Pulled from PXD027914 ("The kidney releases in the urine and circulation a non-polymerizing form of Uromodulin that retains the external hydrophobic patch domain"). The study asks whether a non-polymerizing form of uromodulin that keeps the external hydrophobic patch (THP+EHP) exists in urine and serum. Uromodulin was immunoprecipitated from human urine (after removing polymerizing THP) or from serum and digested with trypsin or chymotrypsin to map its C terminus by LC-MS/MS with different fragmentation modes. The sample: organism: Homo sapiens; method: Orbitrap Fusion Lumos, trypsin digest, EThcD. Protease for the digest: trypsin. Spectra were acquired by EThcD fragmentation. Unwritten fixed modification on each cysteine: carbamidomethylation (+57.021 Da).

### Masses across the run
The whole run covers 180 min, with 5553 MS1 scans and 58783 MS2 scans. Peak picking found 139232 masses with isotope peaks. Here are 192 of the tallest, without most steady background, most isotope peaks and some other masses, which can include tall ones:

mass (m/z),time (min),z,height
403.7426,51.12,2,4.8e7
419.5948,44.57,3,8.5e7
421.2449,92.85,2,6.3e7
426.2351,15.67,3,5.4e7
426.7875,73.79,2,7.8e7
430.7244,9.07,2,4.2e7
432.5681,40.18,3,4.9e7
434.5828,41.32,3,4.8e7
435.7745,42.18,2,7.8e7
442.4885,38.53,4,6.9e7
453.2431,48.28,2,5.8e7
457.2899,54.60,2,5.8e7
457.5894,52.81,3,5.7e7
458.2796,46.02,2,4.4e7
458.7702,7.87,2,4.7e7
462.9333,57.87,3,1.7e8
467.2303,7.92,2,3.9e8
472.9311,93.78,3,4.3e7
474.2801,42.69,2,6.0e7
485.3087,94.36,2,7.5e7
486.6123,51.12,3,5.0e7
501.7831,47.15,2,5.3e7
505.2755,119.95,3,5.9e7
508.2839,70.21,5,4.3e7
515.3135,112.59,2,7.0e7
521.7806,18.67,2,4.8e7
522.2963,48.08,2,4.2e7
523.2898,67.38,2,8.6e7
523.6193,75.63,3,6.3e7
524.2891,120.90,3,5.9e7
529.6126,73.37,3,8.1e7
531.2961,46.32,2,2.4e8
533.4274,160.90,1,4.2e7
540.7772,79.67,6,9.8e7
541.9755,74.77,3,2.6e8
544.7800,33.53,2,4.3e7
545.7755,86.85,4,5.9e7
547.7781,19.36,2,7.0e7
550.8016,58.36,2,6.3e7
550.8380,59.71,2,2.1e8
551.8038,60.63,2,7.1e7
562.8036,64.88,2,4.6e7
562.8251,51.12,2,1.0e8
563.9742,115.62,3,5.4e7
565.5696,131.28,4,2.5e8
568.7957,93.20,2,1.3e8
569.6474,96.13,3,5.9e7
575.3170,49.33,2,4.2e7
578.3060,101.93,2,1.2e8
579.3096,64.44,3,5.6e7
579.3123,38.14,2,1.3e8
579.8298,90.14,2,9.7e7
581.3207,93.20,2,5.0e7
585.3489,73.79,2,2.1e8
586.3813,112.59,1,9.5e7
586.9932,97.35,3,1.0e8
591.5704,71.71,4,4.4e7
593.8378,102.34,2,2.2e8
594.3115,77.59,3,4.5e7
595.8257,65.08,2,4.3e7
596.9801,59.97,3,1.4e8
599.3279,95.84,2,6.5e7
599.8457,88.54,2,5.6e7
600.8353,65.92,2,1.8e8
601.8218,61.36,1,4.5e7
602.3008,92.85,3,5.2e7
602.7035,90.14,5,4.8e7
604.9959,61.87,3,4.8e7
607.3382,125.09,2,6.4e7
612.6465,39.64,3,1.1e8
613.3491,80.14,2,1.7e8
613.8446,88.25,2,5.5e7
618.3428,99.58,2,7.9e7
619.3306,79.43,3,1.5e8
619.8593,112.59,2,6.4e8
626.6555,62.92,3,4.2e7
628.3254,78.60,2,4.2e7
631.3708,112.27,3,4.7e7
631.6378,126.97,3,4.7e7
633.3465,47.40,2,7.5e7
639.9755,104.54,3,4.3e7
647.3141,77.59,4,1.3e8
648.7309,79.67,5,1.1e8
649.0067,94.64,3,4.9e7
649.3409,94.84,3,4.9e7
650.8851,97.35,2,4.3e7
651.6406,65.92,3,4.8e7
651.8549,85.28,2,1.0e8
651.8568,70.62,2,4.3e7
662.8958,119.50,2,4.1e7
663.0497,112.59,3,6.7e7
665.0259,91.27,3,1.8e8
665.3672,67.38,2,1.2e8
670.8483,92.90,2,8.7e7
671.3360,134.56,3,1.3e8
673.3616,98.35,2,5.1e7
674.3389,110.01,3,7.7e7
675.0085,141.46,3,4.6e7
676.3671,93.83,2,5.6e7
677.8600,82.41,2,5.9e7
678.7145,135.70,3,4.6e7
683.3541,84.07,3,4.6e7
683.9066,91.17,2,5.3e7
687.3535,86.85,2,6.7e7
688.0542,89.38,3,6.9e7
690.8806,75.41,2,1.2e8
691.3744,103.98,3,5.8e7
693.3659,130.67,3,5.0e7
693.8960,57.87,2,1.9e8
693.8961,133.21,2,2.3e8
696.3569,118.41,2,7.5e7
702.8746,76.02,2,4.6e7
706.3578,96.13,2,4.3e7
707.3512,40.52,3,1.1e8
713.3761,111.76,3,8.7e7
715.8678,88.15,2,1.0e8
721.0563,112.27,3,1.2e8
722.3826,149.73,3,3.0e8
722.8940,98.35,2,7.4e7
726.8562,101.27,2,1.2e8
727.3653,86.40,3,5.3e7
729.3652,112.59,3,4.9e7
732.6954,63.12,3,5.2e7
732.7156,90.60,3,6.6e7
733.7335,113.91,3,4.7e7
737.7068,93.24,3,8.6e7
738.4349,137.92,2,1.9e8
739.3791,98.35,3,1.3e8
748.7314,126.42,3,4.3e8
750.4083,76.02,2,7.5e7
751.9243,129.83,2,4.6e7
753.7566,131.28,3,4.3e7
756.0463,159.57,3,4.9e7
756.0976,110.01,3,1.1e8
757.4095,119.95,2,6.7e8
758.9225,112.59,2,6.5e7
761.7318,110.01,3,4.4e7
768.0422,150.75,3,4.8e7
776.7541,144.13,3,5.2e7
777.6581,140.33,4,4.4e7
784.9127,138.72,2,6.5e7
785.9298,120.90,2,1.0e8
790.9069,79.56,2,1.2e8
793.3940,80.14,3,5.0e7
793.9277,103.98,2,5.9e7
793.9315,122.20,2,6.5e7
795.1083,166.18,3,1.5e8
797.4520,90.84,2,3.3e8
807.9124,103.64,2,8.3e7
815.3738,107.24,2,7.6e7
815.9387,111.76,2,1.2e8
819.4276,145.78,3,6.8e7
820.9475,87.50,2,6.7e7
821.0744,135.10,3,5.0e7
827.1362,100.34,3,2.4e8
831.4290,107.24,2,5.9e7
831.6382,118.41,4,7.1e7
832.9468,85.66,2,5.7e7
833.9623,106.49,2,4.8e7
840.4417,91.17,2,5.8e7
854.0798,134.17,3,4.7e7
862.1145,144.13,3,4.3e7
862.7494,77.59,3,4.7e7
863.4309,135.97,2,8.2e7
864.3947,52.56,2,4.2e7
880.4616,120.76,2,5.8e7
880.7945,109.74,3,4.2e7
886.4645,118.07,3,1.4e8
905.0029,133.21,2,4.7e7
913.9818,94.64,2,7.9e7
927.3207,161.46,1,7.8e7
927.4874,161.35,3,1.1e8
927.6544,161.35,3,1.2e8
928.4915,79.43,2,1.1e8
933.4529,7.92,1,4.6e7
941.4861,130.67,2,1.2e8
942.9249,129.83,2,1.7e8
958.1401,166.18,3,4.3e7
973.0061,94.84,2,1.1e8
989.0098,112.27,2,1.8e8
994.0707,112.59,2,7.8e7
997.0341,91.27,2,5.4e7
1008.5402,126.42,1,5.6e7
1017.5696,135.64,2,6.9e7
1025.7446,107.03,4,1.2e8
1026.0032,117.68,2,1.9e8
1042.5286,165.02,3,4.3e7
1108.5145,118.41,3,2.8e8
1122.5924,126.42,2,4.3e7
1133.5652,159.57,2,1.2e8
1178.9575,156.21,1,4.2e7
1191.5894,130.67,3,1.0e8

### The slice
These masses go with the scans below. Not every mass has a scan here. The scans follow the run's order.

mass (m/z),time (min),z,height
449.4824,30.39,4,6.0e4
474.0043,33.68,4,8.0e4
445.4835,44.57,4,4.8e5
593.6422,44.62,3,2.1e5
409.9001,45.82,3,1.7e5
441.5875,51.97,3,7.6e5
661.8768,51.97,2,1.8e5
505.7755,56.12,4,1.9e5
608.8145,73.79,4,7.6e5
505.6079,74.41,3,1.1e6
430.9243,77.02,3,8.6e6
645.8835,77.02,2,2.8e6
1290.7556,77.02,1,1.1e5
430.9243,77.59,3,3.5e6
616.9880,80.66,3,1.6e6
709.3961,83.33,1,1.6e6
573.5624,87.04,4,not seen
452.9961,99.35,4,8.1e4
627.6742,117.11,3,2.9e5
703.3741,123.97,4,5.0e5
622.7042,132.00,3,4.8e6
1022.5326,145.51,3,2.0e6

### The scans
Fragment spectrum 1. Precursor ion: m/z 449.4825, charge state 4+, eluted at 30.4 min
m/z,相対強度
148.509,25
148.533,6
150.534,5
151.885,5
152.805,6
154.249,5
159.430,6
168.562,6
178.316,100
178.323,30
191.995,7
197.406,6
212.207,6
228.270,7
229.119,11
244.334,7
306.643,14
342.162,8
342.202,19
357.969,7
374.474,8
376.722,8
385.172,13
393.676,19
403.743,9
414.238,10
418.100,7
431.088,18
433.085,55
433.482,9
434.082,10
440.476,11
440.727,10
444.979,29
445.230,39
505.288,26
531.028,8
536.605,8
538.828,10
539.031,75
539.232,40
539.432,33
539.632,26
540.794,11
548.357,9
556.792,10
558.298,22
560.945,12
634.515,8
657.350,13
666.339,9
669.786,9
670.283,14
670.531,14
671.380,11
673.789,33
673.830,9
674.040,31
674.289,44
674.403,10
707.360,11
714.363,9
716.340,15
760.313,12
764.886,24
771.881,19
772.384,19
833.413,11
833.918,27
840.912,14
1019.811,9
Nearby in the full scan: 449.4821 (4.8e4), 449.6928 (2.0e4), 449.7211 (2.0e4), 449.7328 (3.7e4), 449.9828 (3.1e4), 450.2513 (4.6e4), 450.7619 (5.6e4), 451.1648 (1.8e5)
Fragment matches: y9++ 505.29 | z10++ 540.79 | z13++ 707.36 | z14++ 771.88 | b5++ 306.64 | b7++ 393.68 | c6+ 716.34 | c10++ 556.79 | c13++ 714.36 | c14++ 764.89 | c15++ 833.41 | precursor-CH4SO++++ 433.48 | precursor-H2O++++ 444.98 | precursor-H2O++++ 13C 445.23 | z14++ 13C 772.38
Candidates: {"VHEVM(+15.99)SSPVITVDTHK": "99%"}

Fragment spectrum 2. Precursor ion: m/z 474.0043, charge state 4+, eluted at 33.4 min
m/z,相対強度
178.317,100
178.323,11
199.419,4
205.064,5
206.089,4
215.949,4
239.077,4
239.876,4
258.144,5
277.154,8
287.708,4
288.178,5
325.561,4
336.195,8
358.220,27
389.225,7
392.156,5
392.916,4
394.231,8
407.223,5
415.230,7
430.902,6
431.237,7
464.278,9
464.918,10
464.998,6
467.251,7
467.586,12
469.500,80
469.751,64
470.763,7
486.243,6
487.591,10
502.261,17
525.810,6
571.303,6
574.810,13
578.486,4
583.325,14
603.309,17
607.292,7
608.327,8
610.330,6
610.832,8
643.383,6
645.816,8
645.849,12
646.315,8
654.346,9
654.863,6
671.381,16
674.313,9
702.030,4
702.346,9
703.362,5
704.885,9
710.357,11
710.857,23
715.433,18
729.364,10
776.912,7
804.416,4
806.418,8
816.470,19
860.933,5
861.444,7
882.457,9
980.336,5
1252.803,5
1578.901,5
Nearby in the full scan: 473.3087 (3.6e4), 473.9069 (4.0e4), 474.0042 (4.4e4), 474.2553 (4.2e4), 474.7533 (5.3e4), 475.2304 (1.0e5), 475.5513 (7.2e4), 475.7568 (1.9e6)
Fragment matches: y4+ 415.23 | y5+ 502.26 | y6+ 603.31 | z5+ 486.24 | z8+ 729.36 | z12++ 571.30 | z17++ 860.93 | b10++ 574.81 | b11++ 610.33 | b11+++ 407.22 | b12++ 645.85 | b12+++ 430.90 | c2+ 288.18 | c3+ 389.23 | c5+ 654.35 | c9++ 525.81 | c10++ 583.33 | c13++ 704.89 | c15++ 776.91 | c17++ 882.46 | precursor-H2O++++ 469.50 | precursor-NH3++++ 469.75 | b12+++ 13C 431.24 | b11++ 13C 610.83
Candidates: {"RNTHQVALLDAATSGNPK": "99%"}

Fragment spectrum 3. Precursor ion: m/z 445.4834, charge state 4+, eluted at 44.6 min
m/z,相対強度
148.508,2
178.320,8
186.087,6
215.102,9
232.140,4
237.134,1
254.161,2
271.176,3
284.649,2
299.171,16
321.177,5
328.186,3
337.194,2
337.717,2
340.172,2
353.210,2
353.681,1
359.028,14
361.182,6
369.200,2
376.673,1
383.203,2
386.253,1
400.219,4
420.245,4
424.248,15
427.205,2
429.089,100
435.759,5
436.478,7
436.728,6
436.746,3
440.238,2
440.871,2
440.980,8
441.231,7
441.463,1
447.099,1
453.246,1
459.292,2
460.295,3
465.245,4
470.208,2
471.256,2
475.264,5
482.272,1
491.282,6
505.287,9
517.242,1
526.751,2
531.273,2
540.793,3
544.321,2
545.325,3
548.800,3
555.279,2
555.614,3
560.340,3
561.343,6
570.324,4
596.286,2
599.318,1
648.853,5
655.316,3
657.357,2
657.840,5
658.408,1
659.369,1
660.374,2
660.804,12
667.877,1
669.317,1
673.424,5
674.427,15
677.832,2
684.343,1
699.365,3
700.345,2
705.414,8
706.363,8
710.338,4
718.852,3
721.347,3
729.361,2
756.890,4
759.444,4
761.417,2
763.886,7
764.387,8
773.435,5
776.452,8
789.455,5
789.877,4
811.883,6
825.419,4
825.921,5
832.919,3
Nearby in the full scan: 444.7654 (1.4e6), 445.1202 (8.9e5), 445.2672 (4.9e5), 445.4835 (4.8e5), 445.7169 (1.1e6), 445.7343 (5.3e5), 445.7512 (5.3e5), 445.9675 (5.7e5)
Relative to scan 1, the neutral mass is about 16.00 Da lighter. The peaks in common include that scan's y9++ and z10++. Shifted by that mass, divided by the ion's charge: that scan's c6+ to 700.35, c13++ to 706.36, c14++ to 756.89, c15++ to 825.42, z13++ to 699.37.
Fragment matches: y5+ 599.32 | y9++ 505.29 | y9+++ 337.19 | y10++ 548.80 | y12++ 657.84 | z3+ 369.20 | z6+ 684.34 | z10++ 540.79 | z13++ 699.37 | z14++ 763.89 | z15+++ 555.28 | b2+ 237.13 | b4+ 465.25 | b5+ 596.29 | c2+ 254.16 | c3+ 383.20 | c4+ 482.27 | c6+ 700.35 | c12++ 648.85 | c13++ 706.36 | c14++ 756.89 | c15++ 825.42 | b7-H2O++ 376.67 | b10-H2O++ 531.27 | precursor-H2O++++ 440.98 | precursor-H2O++++ 13C 441.23 | z15+++ 13C 555.61 | z14++ 13C 764.39 | c15++ 13C 825.92
Candidates: {"VHEVMSSPVITVDTHK": "99%"}
Probably co-isolated: VDITGVGVK [z=2] - b2+ 215.10 | b3+ 328.19 | y5+ 459.29 | y6+ 560.34 | y7+ 673.42

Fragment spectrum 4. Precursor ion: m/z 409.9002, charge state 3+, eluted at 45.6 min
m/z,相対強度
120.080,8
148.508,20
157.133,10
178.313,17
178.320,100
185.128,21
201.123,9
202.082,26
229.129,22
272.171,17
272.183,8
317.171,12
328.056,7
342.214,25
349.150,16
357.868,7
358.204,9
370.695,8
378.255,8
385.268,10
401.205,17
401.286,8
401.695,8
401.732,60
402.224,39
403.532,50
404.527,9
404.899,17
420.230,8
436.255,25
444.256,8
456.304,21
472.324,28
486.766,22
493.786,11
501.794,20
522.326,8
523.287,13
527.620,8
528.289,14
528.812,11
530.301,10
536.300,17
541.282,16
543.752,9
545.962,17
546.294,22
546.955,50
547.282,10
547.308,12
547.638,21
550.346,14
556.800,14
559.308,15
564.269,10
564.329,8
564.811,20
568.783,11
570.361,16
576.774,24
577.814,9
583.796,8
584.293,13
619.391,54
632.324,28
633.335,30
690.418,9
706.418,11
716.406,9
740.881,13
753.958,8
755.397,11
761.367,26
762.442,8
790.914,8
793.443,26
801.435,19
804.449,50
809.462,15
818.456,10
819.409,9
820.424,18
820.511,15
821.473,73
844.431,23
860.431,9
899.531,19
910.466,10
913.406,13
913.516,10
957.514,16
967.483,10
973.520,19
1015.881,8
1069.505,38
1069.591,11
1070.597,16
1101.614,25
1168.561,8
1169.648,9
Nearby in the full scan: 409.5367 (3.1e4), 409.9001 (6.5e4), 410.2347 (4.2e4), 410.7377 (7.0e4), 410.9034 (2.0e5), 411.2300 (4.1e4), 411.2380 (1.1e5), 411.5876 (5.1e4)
Fragment matches: y3+ 401.29 | y7+ 809.46 | y8++ 486.77 | y9++ 536.30 | y9+++ 357.87 | y10++ 564.81 | z2+ 272.18 | z3+ 385.27 | z4+ 522.33 | z6+ 706.42 | z7+ 793.44 | z9++ 528.29 | z10++ 556.80 | c4+ 436.26 | c5+ 523.29 | c8+ 844.43 | c9+ 957.51 | c10+ 1070.60 | c10-H+ 1069.59 | y9+++ 13C 358.20
Candidates: {"VGVYSSPHLLR": "99%"}

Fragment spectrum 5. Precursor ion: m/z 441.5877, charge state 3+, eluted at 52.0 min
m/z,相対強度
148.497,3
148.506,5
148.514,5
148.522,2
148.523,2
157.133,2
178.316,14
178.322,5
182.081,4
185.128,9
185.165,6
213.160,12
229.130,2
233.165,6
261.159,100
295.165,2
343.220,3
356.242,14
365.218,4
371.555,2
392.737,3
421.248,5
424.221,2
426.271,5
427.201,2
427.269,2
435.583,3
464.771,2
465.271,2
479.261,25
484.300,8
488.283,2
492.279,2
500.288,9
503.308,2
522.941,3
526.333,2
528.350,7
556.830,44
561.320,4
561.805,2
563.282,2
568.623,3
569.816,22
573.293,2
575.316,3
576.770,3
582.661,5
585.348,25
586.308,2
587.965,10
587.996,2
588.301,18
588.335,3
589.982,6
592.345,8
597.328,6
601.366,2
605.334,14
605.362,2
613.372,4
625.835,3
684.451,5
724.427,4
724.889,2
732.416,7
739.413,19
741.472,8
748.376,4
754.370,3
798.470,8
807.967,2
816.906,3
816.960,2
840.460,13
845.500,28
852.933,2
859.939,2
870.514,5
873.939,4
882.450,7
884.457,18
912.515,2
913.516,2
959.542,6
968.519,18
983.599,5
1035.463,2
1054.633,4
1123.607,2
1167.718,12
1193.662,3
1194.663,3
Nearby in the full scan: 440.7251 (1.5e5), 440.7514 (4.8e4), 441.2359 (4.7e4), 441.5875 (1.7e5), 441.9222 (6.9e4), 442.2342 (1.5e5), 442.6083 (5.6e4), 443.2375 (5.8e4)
Fragment matches: y5+ 601.37 | y8++ 488.28 | y9++ 569.82 | y10++ 605.33 | z3+ 356.24 | z4+ 484.30 | z5+ 585.35 | z6+ 732.42 | z7+ 845.50 | z8+ 959.54 | z9++ 561.81 | b2+ 185.13 | b5+ 575.32 | c3+ 365.22 | c4+ 479.26 | c5+ 592.35 | c6+ 739.41 | c7+ 840.46 | c8+ 968.52 | c10+ 1193.66 | z9+H+ 1123.61 | a2+ 157.13 | precursor-H2O+++ 435.58 | c10+ 13C 1194.66
Candidates: {"IAYNLFTQKPK": "95%"}

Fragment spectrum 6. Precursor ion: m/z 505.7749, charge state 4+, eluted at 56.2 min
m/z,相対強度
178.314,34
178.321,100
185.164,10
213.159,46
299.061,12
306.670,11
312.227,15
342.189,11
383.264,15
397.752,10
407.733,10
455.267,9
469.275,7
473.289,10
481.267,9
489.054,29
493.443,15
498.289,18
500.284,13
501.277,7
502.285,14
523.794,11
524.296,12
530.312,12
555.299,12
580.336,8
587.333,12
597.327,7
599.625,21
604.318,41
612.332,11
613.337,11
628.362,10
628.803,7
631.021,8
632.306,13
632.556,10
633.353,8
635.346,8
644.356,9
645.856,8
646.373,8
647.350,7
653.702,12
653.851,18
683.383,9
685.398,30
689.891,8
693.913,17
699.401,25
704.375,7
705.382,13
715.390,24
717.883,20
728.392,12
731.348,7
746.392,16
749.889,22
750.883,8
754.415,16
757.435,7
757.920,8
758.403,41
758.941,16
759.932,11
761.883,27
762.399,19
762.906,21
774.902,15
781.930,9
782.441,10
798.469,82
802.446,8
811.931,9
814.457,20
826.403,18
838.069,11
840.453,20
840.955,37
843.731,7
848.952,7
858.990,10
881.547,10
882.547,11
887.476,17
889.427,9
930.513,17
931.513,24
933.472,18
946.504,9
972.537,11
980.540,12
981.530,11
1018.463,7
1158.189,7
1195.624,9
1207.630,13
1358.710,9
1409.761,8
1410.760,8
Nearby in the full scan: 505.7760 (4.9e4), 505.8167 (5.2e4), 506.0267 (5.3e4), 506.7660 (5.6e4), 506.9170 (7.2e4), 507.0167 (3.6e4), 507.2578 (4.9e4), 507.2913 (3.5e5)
Fragment matches: y16+++ 597.33 | z3+ 342.19 | z4+ 498.29 | z5+ 612.33 | z5++ 306.67 | z10+ 1207.63 | z10++ 604.32 | z11++ 653.85 | z12++ 717.88 | z13++ 746.39 | z14++ 774.90 | z16++ 887.48 | c4+ 473.29 | c5+ 530.31 | c6+ 587.33 | c7+ 715.39 | c8+ 814.46 | c8++ 407.73 | c9++ 481.27 | c11+ 1195.62 | c13+ 1409.76 | c13++ 705.38 | c14++ 762.40 | c15++ 840.45 | z5+H+ 613.34 | c14++ 13C 762.91 | c15++ 13C 840.96 | c13+ 13C 1410.76
Candidates: {"MVKPGGQVFFSTINRNPK": "99%"}

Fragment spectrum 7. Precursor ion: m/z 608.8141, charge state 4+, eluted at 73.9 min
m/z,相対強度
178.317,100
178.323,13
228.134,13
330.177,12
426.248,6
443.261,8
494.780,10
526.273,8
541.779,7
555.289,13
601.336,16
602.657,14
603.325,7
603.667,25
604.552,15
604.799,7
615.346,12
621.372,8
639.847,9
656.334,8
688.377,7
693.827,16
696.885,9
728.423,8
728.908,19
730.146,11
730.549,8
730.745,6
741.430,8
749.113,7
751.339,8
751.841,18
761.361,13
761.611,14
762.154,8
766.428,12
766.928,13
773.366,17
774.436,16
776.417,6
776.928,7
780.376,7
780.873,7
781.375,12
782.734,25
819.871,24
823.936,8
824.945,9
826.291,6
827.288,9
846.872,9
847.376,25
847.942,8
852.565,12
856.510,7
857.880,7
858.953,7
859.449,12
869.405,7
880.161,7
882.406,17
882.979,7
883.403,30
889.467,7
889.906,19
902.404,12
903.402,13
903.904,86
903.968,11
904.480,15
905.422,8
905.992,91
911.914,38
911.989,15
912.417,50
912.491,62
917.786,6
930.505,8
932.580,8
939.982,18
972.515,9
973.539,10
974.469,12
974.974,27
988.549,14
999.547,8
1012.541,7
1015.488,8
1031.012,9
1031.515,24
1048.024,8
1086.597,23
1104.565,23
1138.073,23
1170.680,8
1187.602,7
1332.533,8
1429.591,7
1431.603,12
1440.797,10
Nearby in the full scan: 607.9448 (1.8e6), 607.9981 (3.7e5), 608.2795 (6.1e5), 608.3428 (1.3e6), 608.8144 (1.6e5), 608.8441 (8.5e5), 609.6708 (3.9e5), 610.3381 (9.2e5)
Fragment matches: y13++ 774.44 | z12++ 688.38 | z13++ 766.43 | z14++ 823.94 | z15++ 889.47 | z16++ 939.98 | z18++ 1048.02 | z19++ 1104.57 | c4+ 426.25 | c5+ 555.29 | c6+ 656.33 | c8+ 902.40 | c20++ 1138.07 | precursor-NH3++++ 604.55 | precursor-NH3++++ 13C 604.80 | z13++ 13C 766.93 | c8+ 13C 903.40
Candidates: {"AHLSETMDRVNEDHVPLLVTR": "90%"}

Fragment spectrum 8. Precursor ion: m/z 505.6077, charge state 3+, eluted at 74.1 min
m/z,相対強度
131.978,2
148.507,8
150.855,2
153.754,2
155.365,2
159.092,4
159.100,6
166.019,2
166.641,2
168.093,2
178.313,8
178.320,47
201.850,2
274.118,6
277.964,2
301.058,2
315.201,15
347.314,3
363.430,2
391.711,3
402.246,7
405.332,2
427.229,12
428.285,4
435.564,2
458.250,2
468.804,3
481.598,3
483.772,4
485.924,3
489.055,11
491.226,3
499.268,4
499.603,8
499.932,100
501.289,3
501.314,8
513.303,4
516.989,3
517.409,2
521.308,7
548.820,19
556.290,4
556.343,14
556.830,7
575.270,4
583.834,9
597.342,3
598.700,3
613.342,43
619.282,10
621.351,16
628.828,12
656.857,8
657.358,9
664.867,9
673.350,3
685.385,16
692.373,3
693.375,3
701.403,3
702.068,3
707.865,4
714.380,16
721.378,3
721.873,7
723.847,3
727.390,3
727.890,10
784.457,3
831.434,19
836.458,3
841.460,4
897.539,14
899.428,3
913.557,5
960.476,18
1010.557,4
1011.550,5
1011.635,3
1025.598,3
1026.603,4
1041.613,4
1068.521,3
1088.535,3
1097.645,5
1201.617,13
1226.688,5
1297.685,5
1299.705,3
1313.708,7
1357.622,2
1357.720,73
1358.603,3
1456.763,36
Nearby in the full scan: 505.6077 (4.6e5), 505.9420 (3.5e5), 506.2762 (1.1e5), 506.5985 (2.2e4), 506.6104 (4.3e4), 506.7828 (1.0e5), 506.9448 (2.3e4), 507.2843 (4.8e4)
Fragment matches: y5+ 701.40 | y7+ 913.56 | y8+ 1041.61 | y8++ 521.31 | y9++ 556.83 | y10++ 621.35 | y11++ 664.87 | z1+ 159.10 | z2+ 315.20 | z3+ 428.29 | z4+ 556.34 | z5+ 685.39 | z6+ 784.46 | z7+ 897.54 | z8+ 1025.60 | z8++ 513.30 | z9++ 548.82 | z10++ 613.34 | z11++ 656.86 | b2+ 274.12 | c4+ 491.23 | c5+ 619.28 | c7+ 831.43 | c8+ 960.48 | c9+ 1088.54 | c10+ 1201.62 | c11+ 1357.72 | z8+H+ 1026.60 | z9+H+ 1097.65 | z10+H+ 1226.69 | z11+H+ 1313.71 | precursor-H2O+++ 499.60 | precursor-NH3+++ 499.93 | immonium W 159.09 | z11++ 13C 657.36
Candidates: {"WSEAQLVEQIRR": "99%"}

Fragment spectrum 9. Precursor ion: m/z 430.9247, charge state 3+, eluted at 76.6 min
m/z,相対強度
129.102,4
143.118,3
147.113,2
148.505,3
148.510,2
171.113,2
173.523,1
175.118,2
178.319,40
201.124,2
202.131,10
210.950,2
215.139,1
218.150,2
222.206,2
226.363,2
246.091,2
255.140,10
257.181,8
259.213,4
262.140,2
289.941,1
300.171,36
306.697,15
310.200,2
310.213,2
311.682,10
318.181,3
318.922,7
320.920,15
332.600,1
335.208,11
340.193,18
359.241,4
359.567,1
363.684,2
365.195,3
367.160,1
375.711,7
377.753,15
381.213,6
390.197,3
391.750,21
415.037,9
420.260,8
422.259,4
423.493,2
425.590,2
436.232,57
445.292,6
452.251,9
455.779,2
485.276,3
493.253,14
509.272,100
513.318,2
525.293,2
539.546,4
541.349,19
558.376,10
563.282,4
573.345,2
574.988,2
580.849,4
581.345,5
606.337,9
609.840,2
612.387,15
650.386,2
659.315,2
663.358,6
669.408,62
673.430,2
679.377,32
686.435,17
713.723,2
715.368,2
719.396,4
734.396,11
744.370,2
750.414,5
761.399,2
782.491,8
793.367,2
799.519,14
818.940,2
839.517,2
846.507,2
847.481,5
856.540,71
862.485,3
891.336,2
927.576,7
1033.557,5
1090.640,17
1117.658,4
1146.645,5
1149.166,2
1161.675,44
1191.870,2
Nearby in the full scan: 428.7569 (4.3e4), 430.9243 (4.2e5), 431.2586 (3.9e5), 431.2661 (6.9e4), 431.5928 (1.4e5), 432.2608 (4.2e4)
Fragment matches: y1+ 147.11 | y2+ 218.15 | y3+ 381.21 | y4+ 452.25 | y5+ 509.27 | y5++ 255.14 | y6++ 311.68 | y7+ 679.38 | y7++ 340.19 | y8+ 750.41 | y8++ 375.71 | y10++ 525.29 | z2+ 202.13 | z3+ 365.20 | z4+ 436.23 | z5+ 493.25 | z6+ 606.34 | z7+ 663.36 | z8+ 734.40 | z9+ 847.48 | z10+ 1033.56 | z11+ 1146.65 | b4+ 541.35 | b5+ 612.39 | b5++ 306.70 | b6+ 669.41 | b6++ 335.21 | b7+ 782.49 | b7++ 391.75 | b8+ 839.52 | b8++ 420.26 | b9++ 455.78 | c2+ 259.21 | c3+ 445.29 | c4+ 558.38 | c6+ 686.44 | c7+ 799.52 | c8+ 856.54 | c9+ 927.58 | c10+ 1090.64 | c11+ 1161.68 | c11++ 581.35 | y1-H2O+ 129.10 | y2-NH3+ 201.12 | GL-CO internal 143.12 | GL internal 171.11 | IW internal 300.17
Candidates: {"KIWLAGLGAYAK": "99%"}

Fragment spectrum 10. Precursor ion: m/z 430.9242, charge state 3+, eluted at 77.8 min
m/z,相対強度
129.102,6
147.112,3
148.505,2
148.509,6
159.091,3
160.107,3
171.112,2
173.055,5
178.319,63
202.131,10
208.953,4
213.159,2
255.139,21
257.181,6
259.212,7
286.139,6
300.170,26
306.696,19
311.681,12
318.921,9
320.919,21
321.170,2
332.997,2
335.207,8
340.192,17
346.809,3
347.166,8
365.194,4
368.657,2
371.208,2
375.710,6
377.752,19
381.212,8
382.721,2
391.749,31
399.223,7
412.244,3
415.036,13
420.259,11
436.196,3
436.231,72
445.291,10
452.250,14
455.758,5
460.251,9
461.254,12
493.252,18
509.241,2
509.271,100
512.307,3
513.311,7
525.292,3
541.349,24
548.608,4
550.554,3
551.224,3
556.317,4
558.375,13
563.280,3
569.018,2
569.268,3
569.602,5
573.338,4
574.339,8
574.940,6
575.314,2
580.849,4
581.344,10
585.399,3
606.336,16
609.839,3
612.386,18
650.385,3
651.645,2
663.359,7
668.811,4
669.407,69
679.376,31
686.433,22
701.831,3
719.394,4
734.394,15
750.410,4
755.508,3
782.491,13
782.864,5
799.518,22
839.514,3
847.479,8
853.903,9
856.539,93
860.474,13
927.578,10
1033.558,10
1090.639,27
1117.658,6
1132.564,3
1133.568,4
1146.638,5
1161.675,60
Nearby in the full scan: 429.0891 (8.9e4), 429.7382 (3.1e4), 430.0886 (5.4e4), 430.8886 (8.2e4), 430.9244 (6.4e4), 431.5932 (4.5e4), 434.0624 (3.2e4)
The same precursor as scan 9. Recurring here: that scan's z4+, z5+, z6+, z7+, z8+, z9+, z10+ and z11+.
Fragment matches: y1+ 147.11 | y3+ 381.21 | y4+ 452.25 | y5+ 509.27 | y5++ 255.14 | y6++ 311.68 | y7+ 679.38 | y7++ 340.19 | y8+ 750.41 | y8++ 375.71 | y10++ 525.29 | z2+ 202.13 | z3+ 365.19 | z4+ 436.23 | z5+ 493.25 | z6+ 606.34 | z7+ 663.36 | z8+ 734.39 | z9+ 847.48 | z10+ 1033.56 | z11+ 1146.64 | b4+ 541.35 | b5+ 612.39 | b5++ 306.70 | b6+ 669.41 | b6++ 335.21 | b7+ 782.49 | b7++ 391.75 | b8+ 839.51 | b8++ 420.26 | c2+ 259.21 | c3+ 445.29 | c4+ 558.38 | c6+ 686.43 | c7+ 799.52 | c8+ 856.54 | c9+ 927.58 | c10+ 1090.64 | c11+ 1161.68 | c11++ 581.34 | y1-H2O+ 129.10 | GL internal 171.11 | IW internal 300.17 | WLA internal 371.21 | immonium W 159.09
Candidates: {"KIWLAGLGAYAK": "99%"}

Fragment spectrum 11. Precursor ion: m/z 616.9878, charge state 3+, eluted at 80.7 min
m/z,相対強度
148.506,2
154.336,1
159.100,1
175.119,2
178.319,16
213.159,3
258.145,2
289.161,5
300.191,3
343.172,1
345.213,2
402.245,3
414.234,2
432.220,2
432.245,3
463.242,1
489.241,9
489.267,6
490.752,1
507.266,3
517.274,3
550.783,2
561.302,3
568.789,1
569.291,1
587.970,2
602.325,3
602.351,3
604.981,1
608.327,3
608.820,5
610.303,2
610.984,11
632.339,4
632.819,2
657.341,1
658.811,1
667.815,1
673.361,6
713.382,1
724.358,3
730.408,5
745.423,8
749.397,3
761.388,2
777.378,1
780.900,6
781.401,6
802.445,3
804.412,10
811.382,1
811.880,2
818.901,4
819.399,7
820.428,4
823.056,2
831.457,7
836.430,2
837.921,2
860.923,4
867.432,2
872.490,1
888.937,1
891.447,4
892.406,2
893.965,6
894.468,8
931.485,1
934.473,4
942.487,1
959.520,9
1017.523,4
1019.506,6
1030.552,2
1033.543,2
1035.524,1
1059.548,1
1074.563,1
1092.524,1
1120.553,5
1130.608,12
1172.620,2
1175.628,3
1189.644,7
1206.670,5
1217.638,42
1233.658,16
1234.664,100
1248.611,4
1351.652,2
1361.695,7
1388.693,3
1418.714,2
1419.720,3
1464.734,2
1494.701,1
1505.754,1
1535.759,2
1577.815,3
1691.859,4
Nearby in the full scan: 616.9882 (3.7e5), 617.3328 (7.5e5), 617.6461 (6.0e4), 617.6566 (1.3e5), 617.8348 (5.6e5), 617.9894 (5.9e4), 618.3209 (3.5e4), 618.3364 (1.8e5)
Fragment matches: y1+ 175.12 | y2+ 289.16 | y3+ 402.25 | y6+ 749.40 | y7+ 836.43 | y9+ 1035.52 | y10++ 568.79 | y11++ 632.82 | y14++ 761.39 | y15++ 818.90 | z1+ 159.10 | z8+ 891.45 | z9+ 1019.51 | z10+ 1120.55 | z11+ 1248.61 | z12+ 1361.70 | z13+ 1418.71 | z14+ 1505.75 | z16++ 867.43 | b2+ 213.16 | b7+ 713.38 | b9+ 942.49 | c3+ 345.21 | c4+ 432.25 | c5+ 489.27 | c6+ 602.35 | c7+ 730.41 | c8+ 831.46 | c9+ 959.52 | c10+ 1030.55 | c13+ 1351.65 | c14+ 1464.73 | c15+ 1577.82 | c16+ 1691.86 | y7-NH3+ 819.40 | y9-H2O+ 1017.52 | z13+H+ 1419.72 | a3+ 300.19 | precursor-H2O+++ 610.98 | SGL internal 258.15 | y10++ 13C 569.29
Candidates: {"VLDSGLQTQASSM(+15.99)LLNR": "99%"}
Probably co-isolated: SLVNFAIGEQR [z=2] - b4+ 414.23 | y3+ 432.22 | y4+ 489.24 | b5+ 561.30 | y5+ 602.33 | b6+ 632.34 | y6+ 673.36 | b7+ 745.42 | b8+ 802.45 | y7+ 820.43 | b9+ 931.49 | y8+ 934.47 | y9+ 1033.54 | b10+ 1059.55

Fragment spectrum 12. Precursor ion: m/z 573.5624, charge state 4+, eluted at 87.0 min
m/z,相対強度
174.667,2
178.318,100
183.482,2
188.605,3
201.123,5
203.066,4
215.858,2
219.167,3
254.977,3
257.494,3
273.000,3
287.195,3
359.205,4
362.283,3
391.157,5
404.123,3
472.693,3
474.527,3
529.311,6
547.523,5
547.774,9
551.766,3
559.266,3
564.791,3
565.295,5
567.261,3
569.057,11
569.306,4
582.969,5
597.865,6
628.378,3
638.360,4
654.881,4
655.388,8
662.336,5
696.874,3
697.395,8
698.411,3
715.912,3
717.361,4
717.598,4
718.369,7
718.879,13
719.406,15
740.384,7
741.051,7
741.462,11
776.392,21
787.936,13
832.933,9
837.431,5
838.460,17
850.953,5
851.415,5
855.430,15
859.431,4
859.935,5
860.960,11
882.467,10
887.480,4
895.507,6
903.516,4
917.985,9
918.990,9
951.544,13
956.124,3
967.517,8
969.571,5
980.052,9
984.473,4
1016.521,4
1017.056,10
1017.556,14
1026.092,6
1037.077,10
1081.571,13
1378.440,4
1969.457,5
Fragment matches: z3+ 359.21 | z5+ 529.31 | z6+ 628.38 | z7+ 741.46 | z9+ 969.57 | z11++ 597.87 | z12++ 654.88 | z13++ 719.41 | z14++ 787.94 | z15++ 838.46 | z17++ 951.54 | z18++ 980.05 | z19++ 1037.08 | b2+ 203.07 | b16+++ 582.97 | c4+ 391.16 | c7+ 718.37 | c8+ 855.43 | c9+ 984.47 | c12++ 662.34 | c13++ 718.88 | c14++ 776.39 | c15++ 832.93 | c16++ 882.47 | c17++ 917.99 | c18++ 967.52 | c19++ 1017.06 | c20++ 1081.57 | c7-H+ 717.36 | precursor-H2O++++ 569.06 | precursor-NH3++++ 569.31 | c19++ 13C 1017.56
Candidates: {"SDNGLITHENKPIDLVAVVEK": "99%"}

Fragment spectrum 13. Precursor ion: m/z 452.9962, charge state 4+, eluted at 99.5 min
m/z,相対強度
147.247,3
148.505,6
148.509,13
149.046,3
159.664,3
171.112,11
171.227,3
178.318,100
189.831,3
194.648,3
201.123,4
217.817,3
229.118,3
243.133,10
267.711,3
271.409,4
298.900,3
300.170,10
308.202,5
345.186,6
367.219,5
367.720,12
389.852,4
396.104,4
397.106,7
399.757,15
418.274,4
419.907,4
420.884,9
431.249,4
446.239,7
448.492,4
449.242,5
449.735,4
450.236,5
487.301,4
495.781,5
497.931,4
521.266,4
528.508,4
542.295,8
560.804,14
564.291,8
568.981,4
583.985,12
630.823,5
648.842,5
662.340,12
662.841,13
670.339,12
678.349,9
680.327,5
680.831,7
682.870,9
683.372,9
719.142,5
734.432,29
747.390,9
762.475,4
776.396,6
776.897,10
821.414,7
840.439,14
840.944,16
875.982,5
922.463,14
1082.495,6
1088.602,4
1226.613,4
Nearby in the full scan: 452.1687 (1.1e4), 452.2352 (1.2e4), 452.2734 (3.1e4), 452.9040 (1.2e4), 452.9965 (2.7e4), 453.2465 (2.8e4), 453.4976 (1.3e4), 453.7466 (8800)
Fragment matches: y3++ 194.65 | y9++ 560.80 | z4+ 487.30 | z5++ 308.20 | z11++ 682.87 | z12++ 747.39 | b2+ 300.17 | b4+ 542.30 | c3+ 446.24 | c6+ 821.41 | c7+ 922.46 | c8+ 1082.50 | c10++ 662.34 | c12++ 776.40 | c13++ 840.44 | precursor-H2O++++ 448.49 | c10++ 13C 662.84 | z11++ 13C 683.37 | c12++ 13C 776.90 | c13++ 13C 840.94
Candidates: {"LWELFDTCIKDIKK": "99%"}

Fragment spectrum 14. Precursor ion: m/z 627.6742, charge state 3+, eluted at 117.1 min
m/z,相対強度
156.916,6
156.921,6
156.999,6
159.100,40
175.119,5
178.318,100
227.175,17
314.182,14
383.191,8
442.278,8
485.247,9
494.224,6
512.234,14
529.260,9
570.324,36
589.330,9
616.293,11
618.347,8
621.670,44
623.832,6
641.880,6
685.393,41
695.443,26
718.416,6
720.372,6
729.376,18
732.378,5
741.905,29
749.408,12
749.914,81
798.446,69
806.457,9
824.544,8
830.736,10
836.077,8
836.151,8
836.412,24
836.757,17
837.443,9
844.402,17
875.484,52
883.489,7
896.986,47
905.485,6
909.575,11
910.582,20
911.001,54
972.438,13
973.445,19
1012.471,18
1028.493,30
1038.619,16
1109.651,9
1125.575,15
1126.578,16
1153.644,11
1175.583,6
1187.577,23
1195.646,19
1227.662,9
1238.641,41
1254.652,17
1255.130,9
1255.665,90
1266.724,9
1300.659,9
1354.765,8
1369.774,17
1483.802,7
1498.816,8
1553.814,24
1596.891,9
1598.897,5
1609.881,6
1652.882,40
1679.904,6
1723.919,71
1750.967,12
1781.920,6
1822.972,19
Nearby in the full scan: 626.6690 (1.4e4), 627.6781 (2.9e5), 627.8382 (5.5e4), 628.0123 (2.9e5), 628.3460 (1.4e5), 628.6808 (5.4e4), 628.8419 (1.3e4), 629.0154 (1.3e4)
Fragment matches: y1+ 175.12 | y4+ 442.28 | y7+ 824.54 | y11++ 641.88 | y12+ 1369.77 | y12++ 685.39 | y13+ 1498.82 | y13++ 749.91 | y14++ 806.46 | y15+++ 570.32 | y16++ 883.49 | y16+++ 589.33 | z1+ 159.10 | z6+ 695.44 | z8+ 909.58 | z9+ 1038.62 | z10+ 1153.64 | z11+ 1266.72 | z13++ 741.91 | z14++ 798.45 | z16++ 875.48 | b4+ 383.19 | b5+ 512.23 | b13++ 720.37 | c5+ 529.26 | c6+ 616.29 | c7+ 729.38 | c8+ 844.40 | c9+ 973.45 | c11+ 1187.58 | c12+ 1300.66 | c14+ 1553.81 | c15+ 1652.88 | c16+ 1723.92 | z8+H+ 910.58 | z12+H+ 1354.77 | z13+H+ 1483.80 | z14+H+ 1596.89 | z16+H+ 1750.97 | b5-H2O+ 494.22 | c9-H+ 972.44 | precursor-H2O+++ 621.67 | IL internal 227.18
Candidates: {"DGPIESLDETILRPVAR": "99%"}

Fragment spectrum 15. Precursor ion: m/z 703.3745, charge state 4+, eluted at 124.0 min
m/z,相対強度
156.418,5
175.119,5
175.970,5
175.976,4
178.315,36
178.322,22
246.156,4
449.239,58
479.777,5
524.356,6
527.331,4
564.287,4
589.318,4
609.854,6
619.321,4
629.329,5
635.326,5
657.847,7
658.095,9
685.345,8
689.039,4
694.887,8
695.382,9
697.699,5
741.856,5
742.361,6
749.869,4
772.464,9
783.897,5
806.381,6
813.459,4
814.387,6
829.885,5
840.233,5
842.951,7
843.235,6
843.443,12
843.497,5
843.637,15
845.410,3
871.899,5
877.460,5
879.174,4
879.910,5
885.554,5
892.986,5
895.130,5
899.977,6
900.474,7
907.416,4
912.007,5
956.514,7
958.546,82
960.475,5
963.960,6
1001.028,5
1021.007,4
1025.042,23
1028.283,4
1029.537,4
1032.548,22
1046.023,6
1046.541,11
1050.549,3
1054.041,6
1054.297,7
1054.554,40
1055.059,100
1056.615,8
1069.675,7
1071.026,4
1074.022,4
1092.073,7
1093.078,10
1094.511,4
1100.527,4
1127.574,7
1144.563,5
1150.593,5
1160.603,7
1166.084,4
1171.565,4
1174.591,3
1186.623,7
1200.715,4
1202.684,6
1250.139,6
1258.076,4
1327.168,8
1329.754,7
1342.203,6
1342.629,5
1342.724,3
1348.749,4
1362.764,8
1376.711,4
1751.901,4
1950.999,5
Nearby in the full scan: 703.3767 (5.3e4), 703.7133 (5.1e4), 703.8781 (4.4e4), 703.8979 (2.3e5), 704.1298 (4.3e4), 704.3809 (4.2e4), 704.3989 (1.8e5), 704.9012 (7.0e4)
Fragment matches: y1+ 175.12 | y9+ 1029.54 | y12++ 685.35 | y13++ 749.87 | y14++ 814.39 | y15++ 879.91 | z5+ 629.33 | z10+ 1127.57 | z10++ 564.29 | z13++ 741.86 | z14++ 806.38 | z15++ 871.90 | z16++ 907.42 | z17++ 963.96 | z19++ 1071.03 | z20++ 1144.56 | c5+ 524.36 | c7+ 772.46 | c8+ 885.55 | c10+ 1069.68 | c11+ 1200.72 | c12+ 1329.75 | c15++ 842.95 | c16++ 899.98 | c20++ 1092.07 | c21++ 1160.60 | z13++ 13C 742.36 | c16++ 13C 900.47
Candidates: {"LKPPAFTILAMEEPENSLSPHYLGR": "90%"}
Probably co-isolated: STFIPILANGFAR [z=2] - y2+ 246.16 | b4+ 449.24 | y6+ 635.33 | b8+ 843.50 | y9+ 958.55

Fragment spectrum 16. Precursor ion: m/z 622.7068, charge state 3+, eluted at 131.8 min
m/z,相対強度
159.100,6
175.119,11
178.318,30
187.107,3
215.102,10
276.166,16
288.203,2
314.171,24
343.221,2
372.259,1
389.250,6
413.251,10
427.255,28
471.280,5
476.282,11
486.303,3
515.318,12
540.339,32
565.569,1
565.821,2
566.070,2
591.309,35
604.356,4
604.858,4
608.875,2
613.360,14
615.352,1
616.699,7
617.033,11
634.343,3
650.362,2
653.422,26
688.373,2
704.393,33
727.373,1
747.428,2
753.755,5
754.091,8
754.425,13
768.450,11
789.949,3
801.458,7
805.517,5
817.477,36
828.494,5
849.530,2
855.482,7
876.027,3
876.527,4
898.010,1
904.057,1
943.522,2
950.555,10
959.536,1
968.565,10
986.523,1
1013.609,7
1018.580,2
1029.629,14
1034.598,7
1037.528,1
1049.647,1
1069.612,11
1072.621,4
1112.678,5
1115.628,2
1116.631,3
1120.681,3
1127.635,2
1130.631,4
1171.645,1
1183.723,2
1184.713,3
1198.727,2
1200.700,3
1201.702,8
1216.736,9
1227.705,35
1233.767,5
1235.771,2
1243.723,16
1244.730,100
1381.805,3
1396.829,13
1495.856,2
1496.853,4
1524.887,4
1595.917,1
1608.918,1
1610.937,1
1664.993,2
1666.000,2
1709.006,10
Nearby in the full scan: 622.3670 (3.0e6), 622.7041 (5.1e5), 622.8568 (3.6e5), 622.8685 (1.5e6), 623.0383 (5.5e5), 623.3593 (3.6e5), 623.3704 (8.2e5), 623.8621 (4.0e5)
Fragment matches: y1+ 175.12 | y2+ 288.20 | y5+ 650.36 | y9+ 1034.60 | z1+ 159.10 | z3+ 343.22 | z4+ 471.28 | z5+ 634.34 | z6+ 747.43 | z9+ 1018.58 | z12+ 1381.81 | z13+ 1495.86 | z14+ 1608.92 | b11+ 1216.74 | b11++ 608.88 | b14++ 789.95 | c3+ 372.26 | c4+ 486.30 | c7+ 849.53 | c9+ 1049.65 | c10+ 1120.68 | c11+ 1233.77 | c12+ 1396.83 | c13+ 1524.89 | c14+ 1595.92 | c15+ 1709.01 | z13+H+ 1496.85 | b11-H2O+ 1198.73 | precursor-H2O+++ 616.70 | precursor-NH3+++ 617.03
Candidates: {"QLLNLLHTVALYQAIR": "99%"}
Probably co-isolated: DVVILLDSITR [z=2] - b2+ 215.10 | y2+ 276.17 | b3+ 314.17 | y3+ 389.25 | b4+ 427.26 | y4+ 476.28 | b5+ 540.34 | y5+ 591.31 | b6+ 653.42 | y6+ 704.39 | b7+ 768.45 | y7+ 817.48 | b8+ 855.48 | b9+ 968.57 | y9+ 1029.63 | b10+ 1069.61

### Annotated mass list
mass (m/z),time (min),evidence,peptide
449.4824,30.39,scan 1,VHEVM(+15.99)SSPVITVDTHK
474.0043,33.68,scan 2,RNTHQVALLDAATSGNPK
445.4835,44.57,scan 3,VHEVMSSPVITVDTHK
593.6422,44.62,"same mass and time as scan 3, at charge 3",VHEVMSSPVITVDTHK
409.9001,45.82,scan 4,VGVYSSPHLLR
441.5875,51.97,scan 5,IAYNLFTQKPK
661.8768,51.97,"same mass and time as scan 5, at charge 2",IAYNLFTQKPK
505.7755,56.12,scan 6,MVKPGGQVFFSTINRNPK
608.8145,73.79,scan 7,AHLSETMDRVNEDHVPLLVTR
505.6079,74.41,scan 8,WSEAQLVEQIRR
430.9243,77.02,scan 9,KIWLAGLGAYAK
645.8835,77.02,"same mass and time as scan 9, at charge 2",KIWLAGLGAYAK
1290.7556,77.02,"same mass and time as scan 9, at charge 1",KIWLAGLGAYAK
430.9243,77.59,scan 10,KIWLAGLGAYAK
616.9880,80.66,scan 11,VLDSGLQTQASSM(+15.99)LLNR
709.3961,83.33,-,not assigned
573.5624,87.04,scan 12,SDNGLITHENKPIDLVAVVEK
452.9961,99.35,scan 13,LWELFDTCIKDIKK
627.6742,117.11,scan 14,DGPIESLDETILRPVAR
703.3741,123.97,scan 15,LKPPAFTILAMEEPENSLSPHYLGR
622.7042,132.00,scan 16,QLLNLLHTVALYQAIR
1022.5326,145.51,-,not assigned